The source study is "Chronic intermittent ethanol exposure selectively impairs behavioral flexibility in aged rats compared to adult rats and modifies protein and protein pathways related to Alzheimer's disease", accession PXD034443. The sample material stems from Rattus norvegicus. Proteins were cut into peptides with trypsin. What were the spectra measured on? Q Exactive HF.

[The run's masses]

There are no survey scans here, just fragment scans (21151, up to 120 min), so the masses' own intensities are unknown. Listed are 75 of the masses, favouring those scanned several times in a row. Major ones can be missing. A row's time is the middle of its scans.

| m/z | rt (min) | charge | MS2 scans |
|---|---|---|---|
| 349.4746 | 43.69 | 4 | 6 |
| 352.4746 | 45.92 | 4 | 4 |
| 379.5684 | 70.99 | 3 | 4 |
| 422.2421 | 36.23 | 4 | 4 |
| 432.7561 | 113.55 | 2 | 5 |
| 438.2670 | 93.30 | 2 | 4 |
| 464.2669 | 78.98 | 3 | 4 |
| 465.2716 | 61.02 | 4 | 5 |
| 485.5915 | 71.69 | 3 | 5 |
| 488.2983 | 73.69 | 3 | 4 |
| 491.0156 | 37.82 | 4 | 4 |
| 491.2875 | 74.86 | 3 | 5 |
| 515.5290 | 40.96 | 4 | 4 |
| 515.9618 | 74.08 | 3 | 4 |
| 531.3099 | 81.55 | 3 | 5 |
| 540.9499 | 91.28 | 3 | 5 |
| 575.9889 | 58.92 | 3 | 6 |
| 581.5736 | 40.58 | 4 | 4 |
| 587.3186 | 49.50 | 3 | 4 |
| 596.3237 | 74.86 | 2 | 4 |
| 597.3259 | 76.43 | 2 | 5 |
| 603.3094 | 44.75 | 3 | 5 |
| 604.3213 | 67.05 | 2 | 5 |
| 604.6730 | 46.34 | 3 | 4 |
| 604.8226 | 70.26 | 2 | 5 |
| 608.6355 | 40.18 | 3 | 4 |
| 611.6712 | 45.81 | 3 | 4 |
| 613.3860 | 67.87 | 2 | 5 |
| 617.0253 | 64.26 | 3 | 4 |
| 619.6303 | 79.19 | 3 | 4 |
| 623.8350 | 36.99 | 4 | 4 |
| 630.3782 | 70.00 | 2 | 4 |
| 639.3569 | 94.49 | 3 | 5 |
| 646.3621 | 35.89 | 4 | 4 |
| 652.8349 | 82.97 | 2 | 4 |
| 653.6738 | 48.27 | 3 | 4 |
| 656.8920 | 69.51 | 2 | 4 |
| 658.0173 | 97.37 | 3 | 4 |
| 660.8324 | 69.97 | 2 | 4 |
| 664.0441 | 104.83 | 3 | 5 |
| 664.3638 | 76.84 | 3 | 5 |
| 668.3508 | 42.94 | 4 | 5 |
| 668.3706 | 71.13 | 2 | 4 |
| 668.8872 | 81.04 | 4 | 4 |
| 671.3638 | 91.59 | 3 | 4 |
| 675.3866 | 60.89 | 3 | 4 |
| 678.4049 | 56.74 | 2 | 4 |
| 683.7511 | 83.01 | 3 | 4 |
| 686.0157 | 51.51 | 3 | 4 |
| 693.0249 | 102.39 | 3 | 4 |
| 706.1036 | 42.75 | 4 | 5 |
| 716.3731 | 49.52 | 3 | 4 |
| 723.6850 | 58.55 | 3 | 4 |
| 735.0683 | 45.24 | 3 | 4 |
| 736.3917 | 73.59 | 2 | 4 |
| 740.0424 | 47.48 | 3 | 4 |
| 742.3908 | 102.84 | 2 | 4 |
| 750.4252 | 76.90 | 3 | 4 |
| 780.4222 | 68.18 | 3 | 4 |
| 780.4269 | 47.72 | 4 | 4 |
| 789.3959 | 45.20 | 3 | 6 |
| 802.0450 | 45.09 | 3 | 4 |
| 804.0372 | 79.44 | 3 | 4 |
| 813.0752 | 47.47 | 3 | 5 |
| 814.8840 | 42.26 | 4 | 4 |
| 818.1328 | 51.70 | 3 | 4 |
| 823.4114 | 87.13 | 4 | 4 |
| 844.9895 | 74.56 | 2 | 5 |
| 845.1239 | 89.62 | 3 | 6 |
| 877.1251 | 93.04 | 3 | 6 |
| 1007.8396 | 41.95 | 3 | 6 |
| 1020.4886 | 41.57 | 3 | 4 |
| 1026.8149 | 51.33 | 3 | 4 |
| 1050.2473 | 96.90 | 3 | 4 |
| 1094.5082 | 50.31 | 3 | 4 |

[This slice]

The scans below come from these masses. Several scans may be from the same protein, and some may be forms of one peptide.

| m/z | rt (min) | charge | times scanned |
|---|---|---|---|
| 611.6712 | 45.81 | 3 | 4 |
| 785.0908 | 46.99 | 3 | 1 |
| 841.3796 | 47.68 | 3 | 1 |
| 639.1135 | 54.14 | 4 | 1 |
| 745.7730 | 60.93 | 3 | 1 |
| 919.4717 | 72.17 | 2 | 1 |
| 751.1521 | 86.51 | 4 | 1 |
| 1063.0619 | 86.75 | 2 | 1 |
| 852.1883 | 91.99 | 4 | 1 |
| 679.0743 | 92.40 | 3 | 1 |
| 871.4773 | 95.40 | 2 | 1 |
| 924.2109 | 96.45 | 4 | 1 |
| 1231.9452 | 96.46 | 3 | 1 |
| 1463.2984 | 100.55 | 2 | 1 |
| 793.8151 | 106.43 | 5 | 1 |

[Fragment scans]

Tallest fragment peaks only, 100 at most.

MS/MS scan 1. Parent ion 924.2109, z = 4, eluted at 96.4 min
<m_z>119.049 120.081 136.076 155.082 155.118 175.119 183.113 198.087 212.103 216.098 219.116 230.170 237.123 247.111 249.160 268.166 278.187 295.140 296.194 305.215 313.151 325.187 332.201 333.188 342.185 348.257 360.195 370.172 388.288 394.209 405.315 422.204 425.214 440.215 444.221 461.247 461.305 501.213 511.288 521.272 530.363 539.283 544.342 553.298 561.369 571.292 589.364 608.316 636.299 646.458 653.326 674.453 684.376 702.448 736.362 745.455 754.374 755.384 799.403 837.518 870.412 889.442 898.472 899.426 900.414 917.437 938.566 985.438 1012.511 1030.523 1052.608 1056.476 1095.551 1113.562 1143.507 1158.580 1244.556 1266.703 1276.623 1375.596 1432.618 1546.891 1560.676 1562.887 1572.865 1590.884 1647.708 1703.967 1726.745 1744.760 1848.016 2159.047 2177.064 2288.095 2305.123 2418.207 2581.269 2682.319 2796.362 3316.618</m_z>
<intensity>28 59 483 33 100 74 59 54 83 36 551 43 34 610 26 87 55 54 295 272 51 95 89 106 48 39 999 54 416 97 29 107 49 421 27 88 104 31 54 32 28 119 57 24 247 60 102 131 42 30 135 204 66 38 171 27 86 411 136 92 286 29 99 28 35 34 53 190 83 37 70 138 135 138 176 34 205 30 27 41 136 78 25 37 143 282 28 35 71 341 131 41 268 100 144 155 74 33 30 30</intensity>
Assignment: M(ox)VIPGGIDVNTYLQK(tmtpro)PSQGMTSADDFFQGTR
Reliability: 0.99
Competing matches: none in contention
What each peak is: 120.081 -> imm. F | 136.076 -> imm. Y | 155.082 -> int. PG | 175.119 -> y1 | 183.113 -> b2-CH4SO | 198.087 -> int. NT-H2O | 212.103 -> int. PGG | 216.098 -> int. NT | 219.116 -> a2 | 247.111 -> b2 | 268.166 -> int. IPG | 295.140 -> int. PSQ-H2O | 305.215 -> cleaved tag | 313.151 -> int. PSQ | 325.187 -> int. IPGG | 332.201 -> a3 | 333.188 -> y3 | 342.185 -> b3-H2O | 360.195 -> b3 | 370.172 -> int. PSQG | 440.215 -> int. PGGID | 444.221 -> y4-NH3 | 461.247 -> y4 | 501.213 -> int. PSQGM | 530.363 -> int. K(tmtpro)P | 539.283 -> int. PGGIDV | 561.369 -> int. QK(tmtpro) | 571.292 -> b6 | 608.316 -> y5 | 674.453 -> int. LQK(tmtpro) | 684.376 -> b7 | 745.455 -> int. QK(tmtpro)PS | 755.384 -> y6 | 799.403 -> b8 | 837.518 -> int. YLQK(tmtpro) | 870.412 -> y7 | 898.472 -> b9 | 985.438 -> y8 | 1012.511 -> b10 | 1056.476 -> y9 | 1095.551 -> b11-H2O | 1113.562 -> b11 | 1143.507 -> y10 | 1244.556 -> y11 | 1276.623 -> b12 | 1375.596 -> y12 | 1432.618 -> y13 | 1560.676 -> y14 | 1647.708 -> y15 | 1726.745 -> y16-H2O | 1744.760 -> y16 | 2159.047 -> y17-H2O | 2177.064 -> y17 | 2288.095 -> y18-NH3 | 2305.123 -> y18 | 2418.207 -> y19 | 2581.269 -> y20 | 2682.319 -> y21 | 2796.362 -> y22 | 3316.618 -> y28-H2O

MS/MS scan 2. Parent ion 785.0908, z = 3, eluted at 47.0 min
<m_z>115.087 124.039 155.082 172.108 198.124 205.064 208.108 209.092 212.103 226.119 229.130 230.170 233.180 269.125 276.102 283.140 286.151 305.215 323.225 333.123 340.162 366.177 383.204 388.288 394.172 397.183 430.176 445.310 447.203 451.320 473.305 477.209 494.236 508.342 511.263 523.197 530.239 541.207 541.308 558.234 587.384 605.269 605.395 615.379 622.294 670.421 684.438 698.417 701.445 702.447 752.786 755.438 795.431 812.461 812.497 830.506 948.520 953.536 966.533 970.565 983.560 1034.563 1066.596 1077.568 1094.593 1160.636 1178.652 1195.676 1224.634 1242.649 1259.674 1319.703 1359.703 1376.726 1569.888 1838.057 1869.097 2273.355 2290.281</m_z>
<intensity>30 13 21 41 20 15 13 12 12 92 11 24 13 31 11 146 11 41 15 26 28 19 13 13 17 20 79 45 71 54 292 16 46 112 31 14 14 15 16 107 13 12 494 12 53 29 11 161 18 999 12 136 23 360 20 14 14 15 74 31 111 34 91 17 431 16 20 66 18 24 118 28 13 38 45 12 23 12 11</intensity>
Assignment: (tmtpro)-PAPQGGPGQPQGM(ox)QPPGK(tmtpro)
Reliability: 0.99
Competing matches: none in contention
What each peak is: 155.082 -> int. GP | 198.124 -> int. PQ-CO | 205.064 -> int. GM(ox) | 212.103 -> int. GGP | 226.119 -> int. PQ | 269.125 -> int. GGPG | 276.102 -> int. M(ox)Q | 283.140 -> int. PQG | 305.215 -> cleaved tag | 333.123 -> int. QGM(ox) | 340.162 -> int. PQGG | 430.176 -> int. PQGM(ox) | 445.310 -> a2 | 451.320 -> y1 | 473.305 -> b2 | 494.236 -> int. PQGGPG | 508.342 -> y2 | 558.234 -> int. PQGM(ox)Q | 587.384 -> y3-H2O | 605.395 -> y3 | 670.421 -> a4 | 684.438 -> y4-H2O | 698.417 -> b4 | 702.447 -> y4 | 755.438 -> b5 | 795.431 -> b6-NH3 | 812.461 -> b6 | 830.506 -> y5 | 948.520 -> b8-H2O | 966.533 -> b8 | 970.565 -> y7-CH4SO | 1034.563 -> y7 | 1066.596 -> a9 | 1077.568 -> b9-NH3 | 1094.593 -> b9 | 1195.676 -> y9-CH4SO | 1242.649 -> y9-NH3 | 1259.674 -> y9 | 1319.703 -> b11 | 1359.703 -> b12-NH3 | 1376.726 -> b12

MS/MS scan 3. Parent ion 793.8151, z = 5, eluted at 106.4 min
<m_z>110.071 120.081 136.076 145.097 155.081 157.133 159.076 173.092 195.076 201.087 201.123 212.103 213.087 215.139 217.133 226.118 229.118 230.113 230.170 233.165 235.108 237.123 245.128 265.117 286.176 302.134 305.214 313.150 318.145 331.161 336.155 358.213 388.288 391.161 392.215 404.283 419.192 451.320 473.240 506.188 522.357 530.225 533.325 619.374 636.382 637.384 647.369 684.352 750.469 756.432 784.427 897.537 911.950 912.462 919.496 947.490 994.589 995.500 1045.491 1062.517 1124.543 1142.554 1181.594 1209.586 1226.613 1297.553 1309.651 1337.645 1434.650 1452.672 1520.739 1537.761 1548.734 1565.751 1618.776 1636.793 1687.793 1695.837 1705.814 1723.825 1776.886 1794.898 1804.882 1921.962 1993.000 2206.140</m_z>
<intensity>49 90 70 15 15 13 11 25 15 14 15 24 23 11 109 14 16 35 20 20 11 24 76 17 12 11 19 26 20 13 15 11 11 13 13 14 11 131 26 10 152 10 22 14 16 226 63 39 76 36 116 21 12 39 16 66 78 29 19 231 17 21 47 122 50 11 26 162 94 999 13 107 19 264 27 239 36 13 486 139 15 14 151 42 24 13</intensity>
Assignment: (tmtpro)-VENHYDFQDIASVVALTQTYATAEPFIDAK(tmtpro)
Reliability: 0.99
Competing matches: none in contention
What each peak is: 110.071 -> imm. H | 120.081 -> imm. F | 136.076 -> imm. Y | 145.097 -> int. AT-CO | 155.081 -> int. AT-H2O | 159.076 -> int. AS | 173.092 -> int. AT | 201.087 -> int. AE | 201.123 -> int. DI-CO | 212.103 -> int. TQ-H2O | 215.139 -> int. LT | 217.133 -> int. PF-CO | 229.118 -> int. DI | 230.113 -> int. TQ | 235.108 -> int. YA | 237.123 -> int. TY-CO | 245.128 -> int. PF | 265.117 -> int. TY | 286.176 -> int. SVV | 302.134 -> int. TAE | 305.214 -> cleaved tag | 313.150 -> int. TQT-H2O | 318.145 -> int. TYA-H2O | 331.161 -> int. TQT | 336.155 -> int. TYA | 358.213 -> int. PFI | 391.161 -> int. DFQ | 404.283 -> b1 | 451.320 -> y1 | 473.240 -> int. PFID | 506.188 -> int. DFQD | 522.357 -> y2 | 533.325 -> b2 | 619.374 -> a3 | 637.384 -> y3 | 647.369 -> b3 | 750.469 -> y4 | 756.432 -> a4 | 784.427 -> b4 | 897.537 -> y5 | 911.950 -> b13++ | 919.496 -> a5 | 947.490 -> b5 | 994.589 -> y6 | 1045.491 -> b6-NH3 | 1062.517 -> b6 | 1181.594 -> a7 | 1209.586 -> b7 | 1309.651 -> a8 | 1337.645 -> b8 | 1434.650 -> b9-H2O | 1452.672 -> b9 | 1537.761 -> a10 | 1548.734 -> b10-NH3 | 1565.751 -> b10 | 1618.776 -> b11-H2O | 1636.793 -> b11 | 1695.837 -> a12 | 1705.814 -> b12-H2O | 1723.825 -> b12 | 1804.882 -> b13-H2O | 1921.962 -> b14 | 1993.000 -> b15

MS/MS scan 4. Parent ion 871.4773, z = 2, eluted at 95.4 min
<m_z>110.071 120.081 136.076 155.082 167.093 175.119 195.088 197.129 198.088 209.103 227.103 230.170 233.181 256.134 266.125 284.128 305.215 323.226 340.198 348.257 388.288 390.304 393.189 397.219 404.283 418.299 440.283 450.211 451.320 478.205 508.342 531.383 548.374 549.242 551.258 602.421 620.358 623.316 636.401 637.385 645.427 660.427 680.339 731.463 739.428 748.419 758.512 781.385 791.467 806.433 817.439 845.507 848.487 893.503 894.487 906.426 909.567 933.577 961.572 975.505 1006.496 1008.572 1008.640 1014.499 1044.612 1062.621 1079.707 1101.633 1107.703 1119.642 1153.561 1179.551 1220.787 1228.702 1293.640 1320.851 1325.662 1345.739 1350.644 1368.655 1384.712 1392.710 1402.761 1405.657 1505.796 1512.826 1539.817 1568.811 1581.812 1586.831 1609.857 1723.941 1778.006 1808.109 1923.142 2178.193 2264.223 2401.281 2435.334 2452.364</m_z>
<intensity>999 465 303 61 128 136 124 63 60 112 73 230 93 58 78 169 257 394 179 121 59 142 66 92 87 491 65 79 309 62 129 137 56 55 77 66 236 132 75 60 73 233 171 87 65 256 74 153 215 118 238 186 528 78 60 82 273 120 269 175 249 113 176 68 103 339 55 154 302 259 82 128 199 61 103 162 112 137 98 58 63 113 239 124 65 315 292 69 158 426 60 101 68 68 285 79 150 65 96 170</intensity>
Assignment: (tmtpro)-ILEMGITGPEGHAL
Reliability: 0.99
Competing matches: none in contention
What each peak is: 110.071 -> imm. H | 266.125 -> int. GHA | 305.215 -> cleaved tag | 340.198 -> y3 | 390.304 -> a1 | 397.219 -> y4 | 418.299 -> b1 | 531.383 -> b2 | 623.316 -> y6 | 660.427 -> b3 | 680.339 -> y7 | 781.385 -> y8 | 791.467 -> b4 | 848.487 -> b5 | 933.577 -> a6 | 961.572 -> b6 | 1044.612 -> b7-H2O | 1062.621 -> b7 | 1101.633 -> b8-H2O | 1119.642 -> b8 | 1345.739 -> b10 | 1402.761 -> b11 | 1539.817 -> b12

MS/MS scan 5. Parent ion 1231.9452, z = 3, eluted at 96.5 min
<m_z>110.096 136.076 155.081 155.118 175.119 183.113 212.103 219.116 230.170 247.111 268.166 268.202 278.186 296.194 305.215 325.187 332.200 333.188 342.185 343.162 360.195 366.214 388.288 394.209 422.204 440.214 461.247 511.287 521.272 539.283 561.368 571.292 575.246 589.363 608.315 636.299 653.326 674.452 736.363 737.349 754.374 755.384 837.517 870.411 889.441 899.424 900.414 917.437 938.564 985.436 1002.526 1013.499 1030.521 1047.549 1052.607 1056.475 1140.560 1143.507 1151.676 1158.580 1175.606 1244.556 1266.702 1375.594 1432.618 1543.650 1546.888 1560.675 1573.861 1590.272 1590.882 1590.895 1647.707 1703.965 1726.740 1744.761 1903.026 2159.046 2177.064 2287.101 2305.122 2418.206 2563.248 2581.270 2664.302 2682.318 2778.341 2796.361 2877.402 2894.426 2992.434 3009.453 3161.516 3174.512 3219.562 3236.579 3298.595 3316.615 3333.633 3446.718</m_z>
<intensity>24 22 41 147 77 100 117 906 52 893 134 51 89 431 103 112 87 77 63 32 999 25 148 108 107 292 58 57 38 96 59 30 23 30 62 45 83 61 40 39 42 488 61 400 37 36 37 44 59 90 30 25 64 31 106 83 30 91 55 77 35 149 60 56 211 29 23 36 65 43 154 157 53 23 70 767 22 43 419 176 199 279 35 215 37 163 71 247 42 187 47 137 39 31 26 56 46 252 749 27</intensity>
The same neutral mass as scan 1, in a different charge state and at about the same time. Shared peaks include scan 1's y15, y16, y17, y18, y19, y20, y21 and y22.
Assignment: M(ox)VIPGGIDVNTYLQK(tmtpro)PSQGMTSADDFFQGTR
Reliability: 0.99
Competing matches: none in contention
What each peak is: 136.076 -> imm. Y | 155.081 -> int. PG | 175.119 -> y1 | 183.113 -> b2-CH4SO | 212.103 -> int. PGG | 219.116 -> a2 | 247.111 -> b2 | 268.166 -> int. IPG | 305.215 -> cleaved tag | 325.187 -> int. IPGG | 332.200 -> a3 | 333.188 -> y3 | 342.185 -> b3-H2O | 343.162 -> int. GGID | 360.195 -> b3 | 440.214 -> int. PGGID | 461.247 -> y4 | 539.283 -> int. PGGIDV | 561.368 -> int. QK(tmtpro) | 571.292 -> b6 | 608.315 -> y5 | 674.452 -> int. LQK(tmtpro) | 755.384 -> y6 | 837.517 -> int. YLQK(tmtpro) | 870.411 -> y7 | 985.436 -> y8 | 1056.475 -> y9 | 1143.507 -> y10 | 1244.556 -> y11 | 1375.594 -> y12 | 1432.618 -> y13 | 1543.650 -> y14-NH3 | 1560.675 -> y14 | 1647.707 -> y15 | 1726.740 -> y16-H2O | 1744.761 -> y16 | 2159.046 -> y17-H2O | 2177.064 -> y17 | 2287.101 -> y18-H2O | 2305.122 -> y18 | 2418.206 -> y19 | 2563.248 -> y20-H2O | 2581.270 -> y20 | 2664.302 -> y21-H2O | 2682.318 -> y21 | 2778.341 -> y22-H2O | 2796.361 -> y22 | 2877.402 -> y23-H2O | 2992.434 -> y24-H2O | 3219.562 -> y27-H2O | 3316.615 -> y28-H2O

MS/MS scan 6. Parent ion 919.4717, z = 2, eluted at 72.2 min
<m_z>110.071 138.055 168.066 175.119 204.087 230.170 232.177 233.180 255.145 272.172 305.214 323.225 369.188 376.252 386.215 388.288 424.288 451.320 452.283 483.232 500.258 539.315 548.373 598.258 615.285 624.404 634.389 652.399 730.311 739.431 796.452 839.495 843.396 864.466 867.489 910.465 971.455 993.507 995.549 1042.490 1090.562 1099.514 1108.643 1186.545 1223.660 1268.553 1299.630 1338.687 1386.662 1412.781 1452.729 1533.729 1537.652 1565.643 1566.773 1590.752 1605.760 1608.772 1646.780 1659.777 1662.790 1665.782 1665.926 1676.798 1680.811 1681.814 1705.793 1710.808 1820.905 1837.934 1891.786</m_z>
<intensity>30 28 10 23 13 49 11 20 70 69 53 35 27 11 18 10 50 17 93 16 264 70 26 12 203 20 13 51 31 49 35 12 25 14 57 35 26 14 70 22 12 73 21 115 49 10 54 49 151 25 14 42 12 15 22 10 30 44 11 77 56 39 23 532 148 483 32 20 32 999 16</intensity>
Assignment: (tmtpro)-FSLSGAQIDDNNPR
Reliability: 0.99
Competing matches: none in contention
What each peak is: 175.119 -> y1 | 255.145 -> y2-NH3 | 272.172 -> y2 | 305.214 -> cleaved tag | 369.188 -> y3-NH3 | 386.215 -> y3 | 424.288 -> a1 | 452.283 -> b1 | 483.232 -> y4-NH3 | 500.258 -> y4 | 539.315 -> b2 | 598.258 -> y5-NH3 | 615.285 -> y5 | 624.404 -> a3 | 634.389 -> b3-H2O | 652.399 -> b3 | 730.311 -> y6 | 739.431 -> b4 | 796.452 -> b5 | 839.495 -> a6 | 843.396 -> y7 | 867.489 -> b6 | 910.465 -> precursor-H2O++ | 971.455 -> y8 | 995.549 -> b7 | 1042.490 -> y9 | 1099.514 -> y10 | 1108.643 -> b8 | 1186.545 -> y11 | 1223.660 -> b9 | 1299.630 -> y12 | 1338.687 -> b10 | 1386.662 -> y13 | 1452.729 -> b11 | 1566.773 -> b12 | 1837.934 -> precursor

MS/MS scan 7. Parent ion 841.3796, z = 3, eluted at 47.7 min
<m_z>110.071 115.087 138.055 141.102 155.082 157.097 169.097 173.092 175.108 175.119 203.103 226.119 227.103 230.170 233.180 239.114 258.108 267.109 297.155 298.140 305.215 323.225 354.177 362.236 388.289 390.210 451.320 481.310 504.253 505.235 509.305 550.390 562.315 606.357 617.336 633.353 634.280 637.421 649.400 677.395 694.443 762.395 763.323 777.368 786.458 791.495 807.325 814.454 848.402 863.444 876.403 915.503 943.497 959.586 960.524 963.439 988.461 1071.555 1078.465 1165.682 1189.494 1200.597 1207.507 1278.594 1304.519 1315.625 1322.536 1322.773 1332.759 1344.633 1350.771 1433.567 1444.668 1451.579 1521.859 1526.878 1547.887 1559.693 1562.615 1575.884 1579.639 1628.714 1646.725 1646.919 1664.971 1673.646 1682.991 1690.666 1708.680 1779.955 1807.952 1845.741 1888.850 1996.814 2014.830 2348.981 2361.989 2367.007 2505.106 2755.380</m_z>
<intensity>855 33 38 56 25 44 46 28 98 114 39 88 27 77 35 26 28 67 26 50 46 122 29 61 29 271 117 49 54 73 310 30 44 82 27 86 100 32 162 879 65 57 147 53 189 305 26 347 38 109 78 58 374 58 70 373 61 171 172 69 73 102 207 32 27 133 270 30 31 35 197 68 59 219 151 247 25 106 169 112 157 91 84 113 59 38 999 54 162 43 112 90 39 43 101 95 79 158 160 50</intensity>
Assignment: (tmtpro)-GFPAHEQEDEDSLEEDSQR
Reliability: 0.99
Competing matches: none in contention
What each peak is: 110.071 -> imm. H | 141.102 -> int. PA-CO | 169.097 -> int. PA | 175.119 -> y1 | 239.114 -> int. HE-CO | 258.108 -> int. EQ | 267.109 -> int. HE | 305.215 -> cleaved tag | 362.236 -> b1 | 390.210 -> y3 | 481.310 -> a2 | 505.235 -> y4 | 509.305 -> b2 | 606.357 -> b3 | 634.280 -> y5 | 649.400 -> a4 | 677.395 -> b4 | 763.323 -> y6 | 786.458 -> a5 | 814.454 -> b5 | 876.403 -> y7 | 915.503 -> a6 | 943.497 -> b6 | 963.439 -> y8 | 1071.555 -> b7 | 1078.465 -> y9 | 1189.494 -> y10-H2O | 1200.597 -> b8 | 1207.507 -> y10 | 1304.519 -> y11-H2O | 1315.625 -> b9 | 1322.536 -> y11 | 1433.567 -> y12-H2O | 1444.668 -> b10 | 1451.579 -> y12 | 1559.693 -> b11 | 1562.615 -> y13-NH3 | 1579.639 -> y13 | 1628.714 -> b12-H2O | 1646.725 -> b12 | 1690.666 -> y14-H2O | 1708.680 -> y14 | 1845.741 -> y15 | 1888.850 -> b14 | 1996.814 -> y17-NH3

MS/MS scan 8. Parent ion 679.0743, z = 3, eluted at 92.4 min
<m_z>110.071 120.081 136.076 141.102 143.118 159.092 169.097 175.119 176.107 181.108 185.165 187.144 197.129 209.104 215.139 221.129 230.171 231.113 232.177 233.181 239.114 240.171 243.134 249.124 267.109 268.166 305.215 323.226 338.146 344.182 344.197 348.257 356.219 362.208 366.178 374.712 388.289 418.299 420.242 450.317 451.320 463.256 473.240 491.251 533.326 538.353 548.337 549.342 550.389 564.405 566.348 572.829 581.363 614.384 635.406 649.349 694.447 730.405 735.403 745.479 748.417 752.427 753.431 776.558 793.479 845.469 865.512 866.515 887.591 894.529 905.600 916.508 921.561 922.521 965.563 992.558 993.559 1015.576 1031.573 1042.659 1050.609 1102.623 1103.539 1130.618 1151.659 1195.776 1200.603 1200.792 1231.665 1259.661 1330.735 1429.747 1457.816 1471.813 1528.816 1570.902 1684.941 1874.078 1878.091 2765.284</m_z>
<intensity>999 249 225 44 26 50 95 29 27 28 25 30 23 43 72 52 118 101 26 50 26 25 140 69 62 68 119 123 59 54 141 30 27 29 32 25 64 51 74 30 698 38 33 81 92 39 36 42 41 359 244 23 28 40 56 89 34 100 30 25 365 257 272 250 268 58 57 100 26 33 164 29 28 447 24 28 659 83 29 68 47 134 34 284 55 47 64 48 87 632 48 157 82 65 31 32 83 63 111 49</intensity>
Assignment: (tmtpro)-DLFLEAHEVILK(tmtpro)
Reliability: 0.99
Competing matches: none in contention
What each peak is: 110.071 -> imm. H | 120.081 -> imm. F | 181.108 -> int. AH-CO | 209.104 -> int. AH | 215.139 -> int. LE-CO | 239.114 -> int. HE-CO | 243.134 -> int. LE | 267.109 -> int. HE | 305.215 -> cleaved tag | 338.146 -> int. EAH | 366.178 -> int. HEV | 420.242 -> b1 | 451.320 -> y1 | 533.326 -> b2 | 564.405 -> y2 | 776.558 -> y4 | 793.479 -> b4 | 887.591 -> y5-H2O | 894.529 -> a5 | 905.600 -> y5 | 922.521 -> b5 | 965.563 -> a6 | 993.559 -> b6 | 1042.659 -> y6 | 1102.623 -> a7 | 1130.618 -> b7 | 1231.665 -> a8 | 1259.661 -> b8 | 1471.813 -> b10

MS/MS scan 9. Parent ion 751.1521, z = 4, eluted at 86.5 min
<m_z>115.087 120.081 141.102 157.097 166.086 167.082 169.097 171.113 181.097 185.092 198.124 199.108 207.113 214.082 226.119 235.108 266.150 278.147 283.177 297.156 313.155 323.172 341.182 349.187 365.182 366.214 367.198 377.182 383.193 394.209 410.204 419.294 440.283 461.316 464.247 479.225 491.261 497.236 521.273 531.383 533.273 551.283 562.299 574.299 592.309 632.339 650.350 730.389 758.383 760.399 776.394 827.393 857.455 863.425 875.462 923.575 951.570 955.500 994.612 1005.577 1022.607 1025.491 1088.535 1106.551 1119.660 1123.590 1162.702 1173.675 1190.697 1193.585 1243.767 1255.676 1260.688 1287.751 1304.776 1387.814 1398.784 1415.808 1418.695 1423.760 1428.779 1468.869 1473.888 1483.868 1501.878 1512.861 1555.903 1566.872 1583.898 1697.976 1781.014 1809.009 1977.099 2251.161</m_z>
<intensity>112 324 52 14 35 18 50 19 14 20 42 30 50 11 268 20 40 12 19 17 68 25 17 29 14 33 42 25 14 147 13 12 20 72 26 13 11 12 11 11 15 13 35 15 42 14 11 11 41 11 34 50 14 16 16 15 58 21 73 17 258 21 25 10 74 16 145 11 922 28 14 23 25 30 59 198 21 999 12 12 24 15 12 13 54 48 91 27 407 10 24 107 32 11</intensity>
Assignment: (tmtpro)-RPPPAQAPAPQPAPQPAPTPSVGSSFF
Reliability: 0.99
Competing matches: none in contention
What each peak is: 120.081 -> imm. F | 141.102 -> int. PA-CO | 157.097 -> int. VG | 166.086 -> y1 | 167.082 -> int. PS-H2O | 169.097 -> int. PA | 171.113 -> int. PT-CO | 181.097 -> int. PT-H2O | 185.092 -> int. PS | 198.124 -> int. PQ-CO | 199.108 -> int. PT | 207.113 -> int. SF-CO | 226.119 -> int. PQ | 235.108 -> int. SF | 266.150 -> int. PPA | 297.156 -> int. PAQ | 313.155 -> y2 | 323.172 -> int. PQP | 341.182 -> int. PSVG | 367.198 -> int. PAPT | 383.193 -> int. PTPS | 394.209 -> int. PPAQ | 461.316 -> b1 | 464.247 -> int. PAPTP | 491.261 -> int. PPPAQ | 551.283 -> int. PAPTPS | 562.299 -> int. PPPAQA | 592.309 -> int. PQPAPT | 827.393 -> y8 | 923.575 -> a6 | 951.570 -> b6 | 994.612 -> a7 | 1005.577 -> b7-NH3 | 1022.607 -> b7 | 1025.491 -> y10 | 1119.660 -> b8 | 1162.702 -> a9 | 1173.675 -> b9-NH3 | 1190.697 -> b9 | 1193.585 -> y12 | 1287.751 -> b10 | 1387.814 -> a11 | 1398.784 -> b11-NH3 | 1415.808 -> b11 | 1418.695 -> y14 | 1512.861 -> b12 | 1555.903 -> a13 | 1566.872 -> b13-NH3 | 1583.898 -> b13 | 1781.014 -> a15 | 1809.009 -> b15 | 1977.099 -> b17

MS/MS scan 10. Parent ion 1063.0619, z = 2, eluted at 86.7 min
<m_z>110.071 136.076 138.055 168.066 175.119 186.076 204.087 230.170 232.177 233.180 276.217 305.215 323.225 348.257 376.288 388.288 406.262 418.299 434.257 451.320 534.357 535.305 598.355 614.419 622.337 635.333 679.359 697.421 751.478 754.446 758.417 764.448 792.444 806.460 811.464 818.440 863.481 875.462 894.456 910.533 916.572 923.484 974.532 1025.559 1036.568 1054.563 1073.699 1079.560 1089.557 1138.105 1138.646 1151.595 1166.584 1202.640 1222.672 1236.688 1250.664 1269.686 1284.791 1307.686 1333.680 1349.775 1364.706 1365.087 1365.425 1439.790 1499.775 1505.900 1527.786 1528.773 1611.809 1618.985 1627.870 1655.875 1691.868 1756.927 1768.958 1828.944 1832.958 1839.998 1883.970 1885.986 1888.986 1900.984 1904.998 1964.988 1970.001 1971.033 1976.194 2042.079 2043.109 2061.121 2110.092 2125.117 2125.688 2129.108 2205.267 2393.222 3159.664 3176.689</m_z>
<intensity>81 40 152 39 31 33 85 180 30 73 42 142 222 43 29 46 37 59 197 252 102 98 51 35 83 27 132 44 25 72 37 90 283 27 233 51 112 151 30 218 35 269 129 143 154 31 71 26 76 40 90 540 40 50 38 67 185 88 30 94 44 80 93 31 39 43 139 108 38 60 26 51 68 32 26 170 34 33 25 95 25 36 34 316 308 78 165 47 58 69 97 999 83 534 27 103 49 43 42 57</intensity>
Assignment: (tmtpro)-ETSGLMLDVGGYM(ox)K(tmtpro)
Reliability: 0.99
Competing matches: none in contention
What each peak is: 136.076 -> imm. Y | 305.215 -> cleaved tag | 406.262 -> a1 | 434.257 -> b1 | 451.320 -> y1 | 534.357 -> y2-CH4SO | 535.305 -> b2 | 598.355 -> y2 | 622.337 -> b3 | 679.359 -> b4 | 697.421 -> y3-CH4SO | 754.446 -> y4-CH4SO | 764.448 -> a5 | 792.444 -> b5 | 811.464 -> y5-CH4SO | 818.440 -> y4 | 875.462 -> y5 | 910.533 -> y6-CH4SO | 923.484 -> b6 | 974.532 -> y6 | 1025.559 -> y7-CH4SO | 1036.568 -> b7 | 1089.557 -> y7 | 1138.646 -> y8-CH4SO | 1151.595 -> b8 | 1202.640 -> y8 | 1222.672 -> a9 | 1250.664 -> b9 | 1269.686 -> y9-CH4SO | 1307.686 -> b10 | 1333.680 -> y9 | 1364.706 -> b11 | 1439.790 -> y11-CH4SO | 1627.870 -> y13-CH4SO | 1691.868 -> y13 | 2125.117 -> precursor

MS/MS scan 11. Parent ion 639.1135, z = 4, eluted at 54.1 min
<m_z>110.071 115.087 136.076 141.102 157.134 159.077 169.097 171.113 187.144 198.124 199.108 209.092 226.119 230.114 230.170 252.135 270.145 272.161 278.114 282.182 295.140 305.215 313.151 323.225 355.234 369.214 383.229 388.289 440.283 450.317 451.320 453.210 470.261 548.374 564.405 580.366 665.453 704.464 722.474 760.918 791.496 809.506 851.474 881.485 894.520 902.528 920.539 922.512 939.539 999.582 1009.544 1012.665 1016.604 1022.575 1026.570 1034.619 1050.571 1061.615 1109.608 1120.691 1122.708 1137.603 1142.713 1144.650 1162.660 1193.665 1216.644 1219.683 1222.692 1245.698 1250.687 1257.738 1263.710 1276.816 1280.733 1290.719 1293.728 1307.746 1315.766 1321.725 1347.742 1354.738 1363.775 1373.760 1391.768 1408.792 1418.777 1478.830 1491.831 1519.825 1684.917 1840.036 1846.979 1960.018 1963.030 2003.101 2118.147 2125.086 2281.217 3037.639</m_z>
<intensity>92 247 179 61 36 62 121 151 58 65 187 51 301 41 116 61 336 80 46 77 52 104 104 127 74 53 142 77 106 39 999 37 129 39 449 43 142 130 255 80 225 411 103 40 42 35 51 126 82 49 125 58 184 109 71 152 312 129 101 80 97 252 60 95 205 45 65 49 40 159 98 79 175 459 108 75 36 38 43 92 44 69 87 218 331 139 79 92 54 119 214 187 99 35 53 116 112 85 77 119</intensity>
Assignment: TPALSPQRPLTTQQPQSGTLK(tmtpro)
Reliability: 0.99
Competing matches: none in contention
What each peak is: 141.102 -> int. PA-CO | 159.077 -> int. GT | 169.097 -> int. PA | 171.113 -> a2 | 198.124 -> int. PQ-CO | 199.108 -> b2 | 226.119 -> int. PQ | 230.114 -> int. TQ | 252.135 -> b3-H2O | 270.145 -> b3 | 272.161 -> int. ALS | 282.182 -> int. PAL | 295.140 -> int. SPQ-H2O | 305.215 -> cleaved tag | 313.151 -> int. SPQ | 355.234 -> a4 | 369.214 -> int. PALS | 383.229 -> b4 | 451.320 -> y1 | 470.261 -> b5 | 564.405 -> y2 | 665.453 -> y3 | 704.464 -> y4-H2O | 722.474 -> y4 | 791.496 -> y5-H2O | 809.506 -> y5 | 851.474 -> b8 | 920.539 -> y6-NH3 | 1016.604 -> y7-H2O | 1034.619 -> y7 | 1061.615 -> b10 | 1144.650 -> b11-H2O | 1162.660 -> b11 | 1245.698 -> b12-H2O | 1263.710 -> b12 | 1363.775 -> a13 | 1373.760 -> b13-H2O | 1391.768 -> b13 | 1491.831 -> a14 | 1519.825 -> b14

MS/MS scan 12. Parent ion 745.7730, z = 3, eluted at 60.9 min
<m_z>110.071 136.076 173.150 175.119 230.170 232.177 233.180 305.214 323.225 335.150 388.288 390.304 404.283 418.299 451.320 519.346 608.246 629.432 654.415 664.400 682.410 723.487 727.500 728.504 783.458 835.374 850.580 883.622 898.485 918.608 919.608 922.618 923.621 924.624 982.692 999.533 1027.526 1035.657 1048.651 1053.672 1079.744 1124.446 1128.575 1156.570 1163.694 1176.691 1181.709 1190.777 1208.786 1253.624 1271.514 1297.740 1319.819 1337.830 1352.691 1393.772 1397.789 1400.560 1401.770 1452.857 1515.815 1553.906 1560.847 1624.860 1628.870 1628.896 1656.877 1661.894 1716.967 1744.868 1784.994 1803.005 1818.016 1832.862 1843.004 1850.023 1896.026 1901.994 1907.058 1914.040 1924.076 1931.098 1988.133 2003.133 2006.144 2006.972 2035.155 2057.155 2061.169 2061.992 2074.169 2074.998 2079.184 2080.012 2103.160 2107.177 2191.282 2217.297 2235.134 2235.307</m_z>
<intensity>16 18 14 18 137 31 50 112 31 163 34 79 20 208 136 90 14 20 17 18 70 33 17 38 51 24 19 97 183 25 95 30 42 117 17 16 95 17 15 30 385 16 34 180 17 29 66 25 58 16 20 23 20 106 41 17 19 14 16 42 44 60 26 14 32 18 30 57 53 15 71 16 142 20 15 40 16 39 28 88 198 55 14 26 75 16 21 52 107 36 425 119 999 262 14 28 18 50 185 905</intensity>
Assignment: (tmtpro)-ITYTDEEPVK(tmtpro)K(tmtpro)
Reliability: 0.99
Competing matches: none in contention
What each peak is: 136.076 -> imm. Y | 305.214 -> cleaved tag | 390.304 -> a1 | 418.299 -> b1 | 451.320 -> y1 | 519.346 -> b2 | 629.432 -> int. PVK(tmtpro) | 654.415 -> a3 | 664.400 -> b3-H2O | 682.410 -> b3 | 783.458 -> b4 | 883.622 -> y2 | 898.485 -> b5 | 982.692 -> y3 | 999.533 -> a6 | 1027.526 -> b6 | 1079.744 -> y4 | 1128.575 -> a7 | 1156.570 -> b7 | 1190.777 -> y5-H2O | 1208.786 -> y5 | 1253.624 -> b8 | 1319.819 -> y6-H2O | 1337.830 -> y6 | 1352.691 -> b9 | 1452.857 -> y7 | 1553.906 -> y8 | 1716.967 -> y9 | 1784.994 -> b10 | 1818.016 -> y10 | 2235.307 -> precursor

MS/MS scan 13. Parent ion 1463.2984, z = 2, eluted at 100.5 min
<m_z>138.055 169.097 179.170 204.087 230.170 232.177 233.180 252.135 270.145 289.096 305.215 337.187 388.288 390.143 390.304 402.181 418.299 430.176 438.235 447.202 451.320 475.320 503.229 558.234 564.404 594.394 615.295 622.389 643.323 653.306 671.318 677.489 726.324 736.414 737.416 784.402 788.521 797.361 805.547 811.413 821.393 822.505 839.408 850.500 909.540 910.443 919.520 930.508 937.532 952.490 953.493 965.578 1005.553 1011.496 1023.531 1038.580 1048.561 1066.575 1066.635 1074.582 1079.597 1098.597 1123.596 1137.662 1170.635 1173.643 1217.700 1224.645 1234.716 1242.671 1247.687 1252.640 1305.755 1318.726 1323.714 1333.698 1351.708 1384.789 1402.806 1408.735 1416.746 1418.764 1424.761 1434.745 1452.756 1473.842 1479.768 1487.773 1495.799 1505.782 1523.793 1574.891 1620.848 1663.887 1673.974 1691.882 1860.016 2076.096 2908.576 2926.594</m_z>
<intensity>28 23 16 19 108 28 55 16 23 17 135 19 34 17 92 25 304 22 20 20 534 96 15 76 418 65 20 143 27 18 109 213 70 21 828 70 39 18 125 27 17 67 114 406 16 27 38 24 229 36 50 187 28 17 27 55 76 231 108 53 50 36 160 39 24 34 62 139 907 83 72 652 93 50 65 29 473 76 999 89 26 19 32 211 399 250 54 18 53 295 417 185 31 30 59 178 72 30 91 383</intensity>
Assignment: (tmtpro)-LGFDISEGEVTAPAPATC(cam)QILK(tmtpro)
Reliability: 0.99
Competing matches: none in contention
What each peak is: 169.097 -> int. AP | 252.135 -> int. TAP-H2O | 270.145 -> int. TAP | 289.096 -> int. C(cam)Q | 305.215 -> cleaved tag | 337.187 -> int. APAP | 390.143 -> int. TC(cam)Q | 390.304 -> a1 | 402.181 -> int. C(cam)QI | 418.299 -> b1 | 430.176 -> int. PATC(cam) | 438.235 -> int. PAPAT | 451.320 -> y1 | 475.320 -> b2 | 503.229 -> int. TC(cam)QI | 558.234 -> int. PATC(cam)Q | 564.404 -> y2 | 594.394 -> a3 | 622.389 -> b3 | 671.318 -> int. PATC(cam)QI | 677.489 -> y3 | 737.416 -> b4 | 788.521 -> y4-NH3 | 805.547 -> y4 | 822.505 -> a5 | 850.500 -> b5 | 909.540 -> a6 | 919.520 -> b6-H2O | 930.508 -> y15++ | 937.532 -> b6 | 965.578 -> y5 | 1038.580 -> a7 | 1048.561 -> b7-H2O | 1066.575 -> b7 | 1066.635 -> y6 | 1123.596 -> b8 | 1137.662 -> y7 | 1217.700 -> y8-NH3 | 1224.645 -> a9 | 1234.716 -> y8 | 1252.640 -> b9 | 1305.755 -> y9 | 1323.714 -> a10 | 1333.698 -> b10-H2O | 1351.708 -> b10 | 1384.789 -> y10-H2O | 1402.806 -> y10 | 1424.761 -> a11 | 1434.745 -> b11-H2O | 1452.756 -> b11 | 1473.842 -> y11 | 1495.799 -> a12 | 1505.782 -> b12-H2O | 1523.793 -> b12 | 1574.891 -> y12 | 1620.848 -> b13 | 1663.887 -> a14 | 1673.974 -> y13 | 1691.882 -> b14 | 1860.016 -> y15 | 2076.096 -> y17

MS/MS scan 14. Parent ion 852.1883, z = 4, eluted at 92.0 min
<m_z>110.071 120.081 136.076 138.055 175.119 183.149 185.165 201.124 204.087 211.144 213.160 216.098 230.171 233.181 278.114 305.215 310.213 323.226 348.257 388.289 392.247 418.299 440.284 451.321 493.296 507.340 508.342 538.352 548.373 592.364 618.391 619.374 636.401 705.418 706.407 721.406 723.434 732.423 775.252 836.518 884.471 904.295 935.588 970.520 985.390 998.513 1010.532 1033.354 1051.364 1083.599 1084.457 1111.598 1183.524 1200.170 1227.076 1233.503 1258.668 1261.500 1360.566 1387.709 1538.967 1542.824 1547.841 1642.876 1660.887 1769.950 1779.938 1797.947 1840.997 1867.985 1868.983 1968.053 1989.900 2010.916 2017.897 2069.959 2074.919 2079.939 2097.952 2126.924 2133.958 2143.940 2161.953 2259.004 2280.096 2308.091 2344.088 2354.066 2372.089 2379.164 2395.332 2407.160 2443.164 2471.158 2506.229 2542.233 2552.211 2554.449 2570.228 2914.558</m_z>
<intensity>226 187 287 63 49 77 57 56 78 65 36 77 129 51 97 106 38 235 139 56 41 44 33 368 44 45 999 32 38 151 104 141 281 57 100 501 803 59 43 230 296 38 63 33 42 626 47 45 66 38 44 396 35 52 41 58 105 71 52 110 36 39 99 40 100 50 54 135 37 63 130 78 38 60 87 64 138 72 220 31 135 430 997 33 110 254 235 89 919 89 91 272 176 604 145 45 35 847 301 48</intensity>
Assignment: (tmtpro)-STVEYNIFEGM(ox)EC(cam)HGSPLVVISQGK(tmtpro)
Reliability: 0.99
Competing matches: none in contention
What each peak is: 110.071 -> imm. H | 120.081 -> imm. F | 136.076 -> imm. Y | 183.149 -> int. PL-CO | 185.165 -> int. LV-CO | 201.124 -> int. TV | 211.144 -> int. PL | 213.160 -> int. LV | 216.098 -> int. SQ | 278.114 -> int. YN | 305.215 -> cleaved tag | 310.213 -> int. PLV | 392.247 -> b1 | 451.321 -> y1 | 493.296 -> b2 | 508.342 -> y2 | 592.364 -> b3 | 618.391 -> y3-H2O | 619.374 -> y3-NH3 | 636.401 -> y3 | 705.418 -> y4-H2O | 706.407 -> y4-NH3 | 721.406 -> b4 | 723.434 -> y4 | 836.518 -> y5 | 884.471 -> b5 | 935.588 -> y6 | 970.520 -> a6 | 998.513 -> b6 | 1083.599 -> a7 | 1111.598 -> b7 | 1227.076 -> b19-H2O++ | 1258.668 -> b8 | 1387.709 -> b9 | 1797.947 -> y14-NH3 | 1989.900 -> a14 | 2010.916 -> b15-CH4SO | 2017.897 -> b14 | 2074.919 -> b15 | 2097.952 -> b16-CH4SO | 2133.958 -> a16 | 2143.940 -> b16-H2O | 2161.953 -> b16 | 2259.004 -> b17 | 2308.091 -> b18-CH4SO | 2344.088 -> a18 | 2354.066 -> b18-H2O | 2372.089 -> b18 | 2407.160 -> b19-CH4SO | 2443.164 -> a19 | 2471.158 -> b19 | 2506.229 -> b20-CH4SO | 2542.233 -> a20 | 2552.211 -> b20-H2O | 2570.228 -> b20

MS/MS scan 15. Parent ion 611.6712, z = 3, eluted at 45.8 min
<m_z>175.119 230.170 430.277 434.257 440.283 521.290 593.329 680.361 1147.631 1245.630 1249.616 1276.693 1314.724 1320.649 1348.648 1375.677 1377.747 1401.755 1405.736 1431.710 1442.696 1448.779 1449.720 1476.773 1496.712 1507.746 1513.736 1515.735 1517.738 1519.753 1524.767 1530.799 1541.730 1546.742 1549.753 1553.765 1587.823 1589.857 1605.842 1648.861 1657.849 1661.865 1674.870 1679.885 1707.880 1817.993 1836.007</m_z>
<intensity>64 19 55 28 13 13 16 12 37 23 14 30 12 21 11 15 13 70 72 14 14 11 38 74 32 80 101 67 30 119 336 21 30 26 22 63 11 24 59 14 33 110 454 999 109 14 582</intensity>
Assignment: unknown

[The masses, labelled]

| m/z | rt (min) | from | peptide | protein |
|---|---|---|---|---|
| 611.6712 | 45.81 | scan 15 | unassigned | - |
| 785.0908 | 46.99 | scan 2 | (tmtpro)-PAPQGGPGQPQGM(ox)QPPGK(tmtpro) | Syn2 |
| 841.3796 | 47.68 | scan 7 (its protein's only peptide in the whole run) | (tmtpro)-GFPAHEQEDEDSLEEDSQR | Nacad (rests on one peptide) |
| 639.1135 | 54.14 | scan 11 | TPALSPQRPLTTQQPQSGTLK(tmtpro) | Syn2 |
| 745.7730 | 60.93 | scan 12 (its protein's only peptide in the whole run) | (tmtpro)-ITYTDEEPVK(tmtpro)K(tmtpro) | Hnrnpdl (rests on one peptide) |
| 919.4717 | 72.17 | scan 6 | (tmtpro)-FSLSGAQIDDNNPR | Crmp1 |
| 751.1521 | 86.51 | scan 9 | (tmtpro)-RPPPAQAPAPQPAPQPAPTPSVGSSFF | Syn2 |
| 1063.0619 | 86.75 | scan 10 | (tmtpro)-ETSGLMLDVGGYM(ox)K(tmtpro) | Lhpp |
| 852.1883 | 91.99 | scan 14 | (tmtpro)-STVEYNIFEGM(ox)EC(cam)HGSPLVVISQGK(tmtpro) | Crmp1 |
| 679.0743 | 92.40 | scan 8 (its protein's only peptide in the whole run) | (tmtpro)-DLFLEAHEVILK(tmtpro) | Gstt1 (rests on one peptide) |
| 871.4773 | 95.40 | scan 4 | (tmtpro)-ILEMGITGPEGHAL | Crmp1 |
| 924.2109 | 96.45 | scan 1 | M(ox)VIPGGIDVNTYLQK(tmtpro)PSQGMTSADDFFQGTR | Crmp1 |
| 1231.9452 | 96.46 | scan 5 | M(ox)VIPGGIDVNTYLQK(tmtpro)PSQGMTSADDFFQGTR | Crmp1 |
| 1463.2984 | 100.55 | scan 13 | (tmtpro)-LGFDISEGEVTAPAPATC(cam)QILK(tmtpro) | Lhpp |
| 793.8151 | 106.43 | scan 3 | (tmtpro)-VENHYDFQDIASVVALTQTYATAEPFIDAK(tmtpro) | Syn2 |

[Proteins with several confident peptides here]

- Scans 1, 4, 5, 6 and 14: 4 peptides of Dihydropyrimidinase-related protein 1 (Crmp1, Q62950). These scans cover residues 64-94, 212-225, 427-451 and 539-552 of its 572 residues.
- Scans 2, 3, 9 and 11: 4 peptides of Synapsin-2 (Syn2, Q63537). These scans cover residues 59-85, 283-312, 422-442 and 454-471 of its 586 residues.
- Scans 10 and 13: 2 peptides of Phospholysine phosphohistidine inorganic pyrophosphate phosphatase (Lhpp, Q5I0D5). These scans cover residues 71-92 and 161-174 of its 270 residues.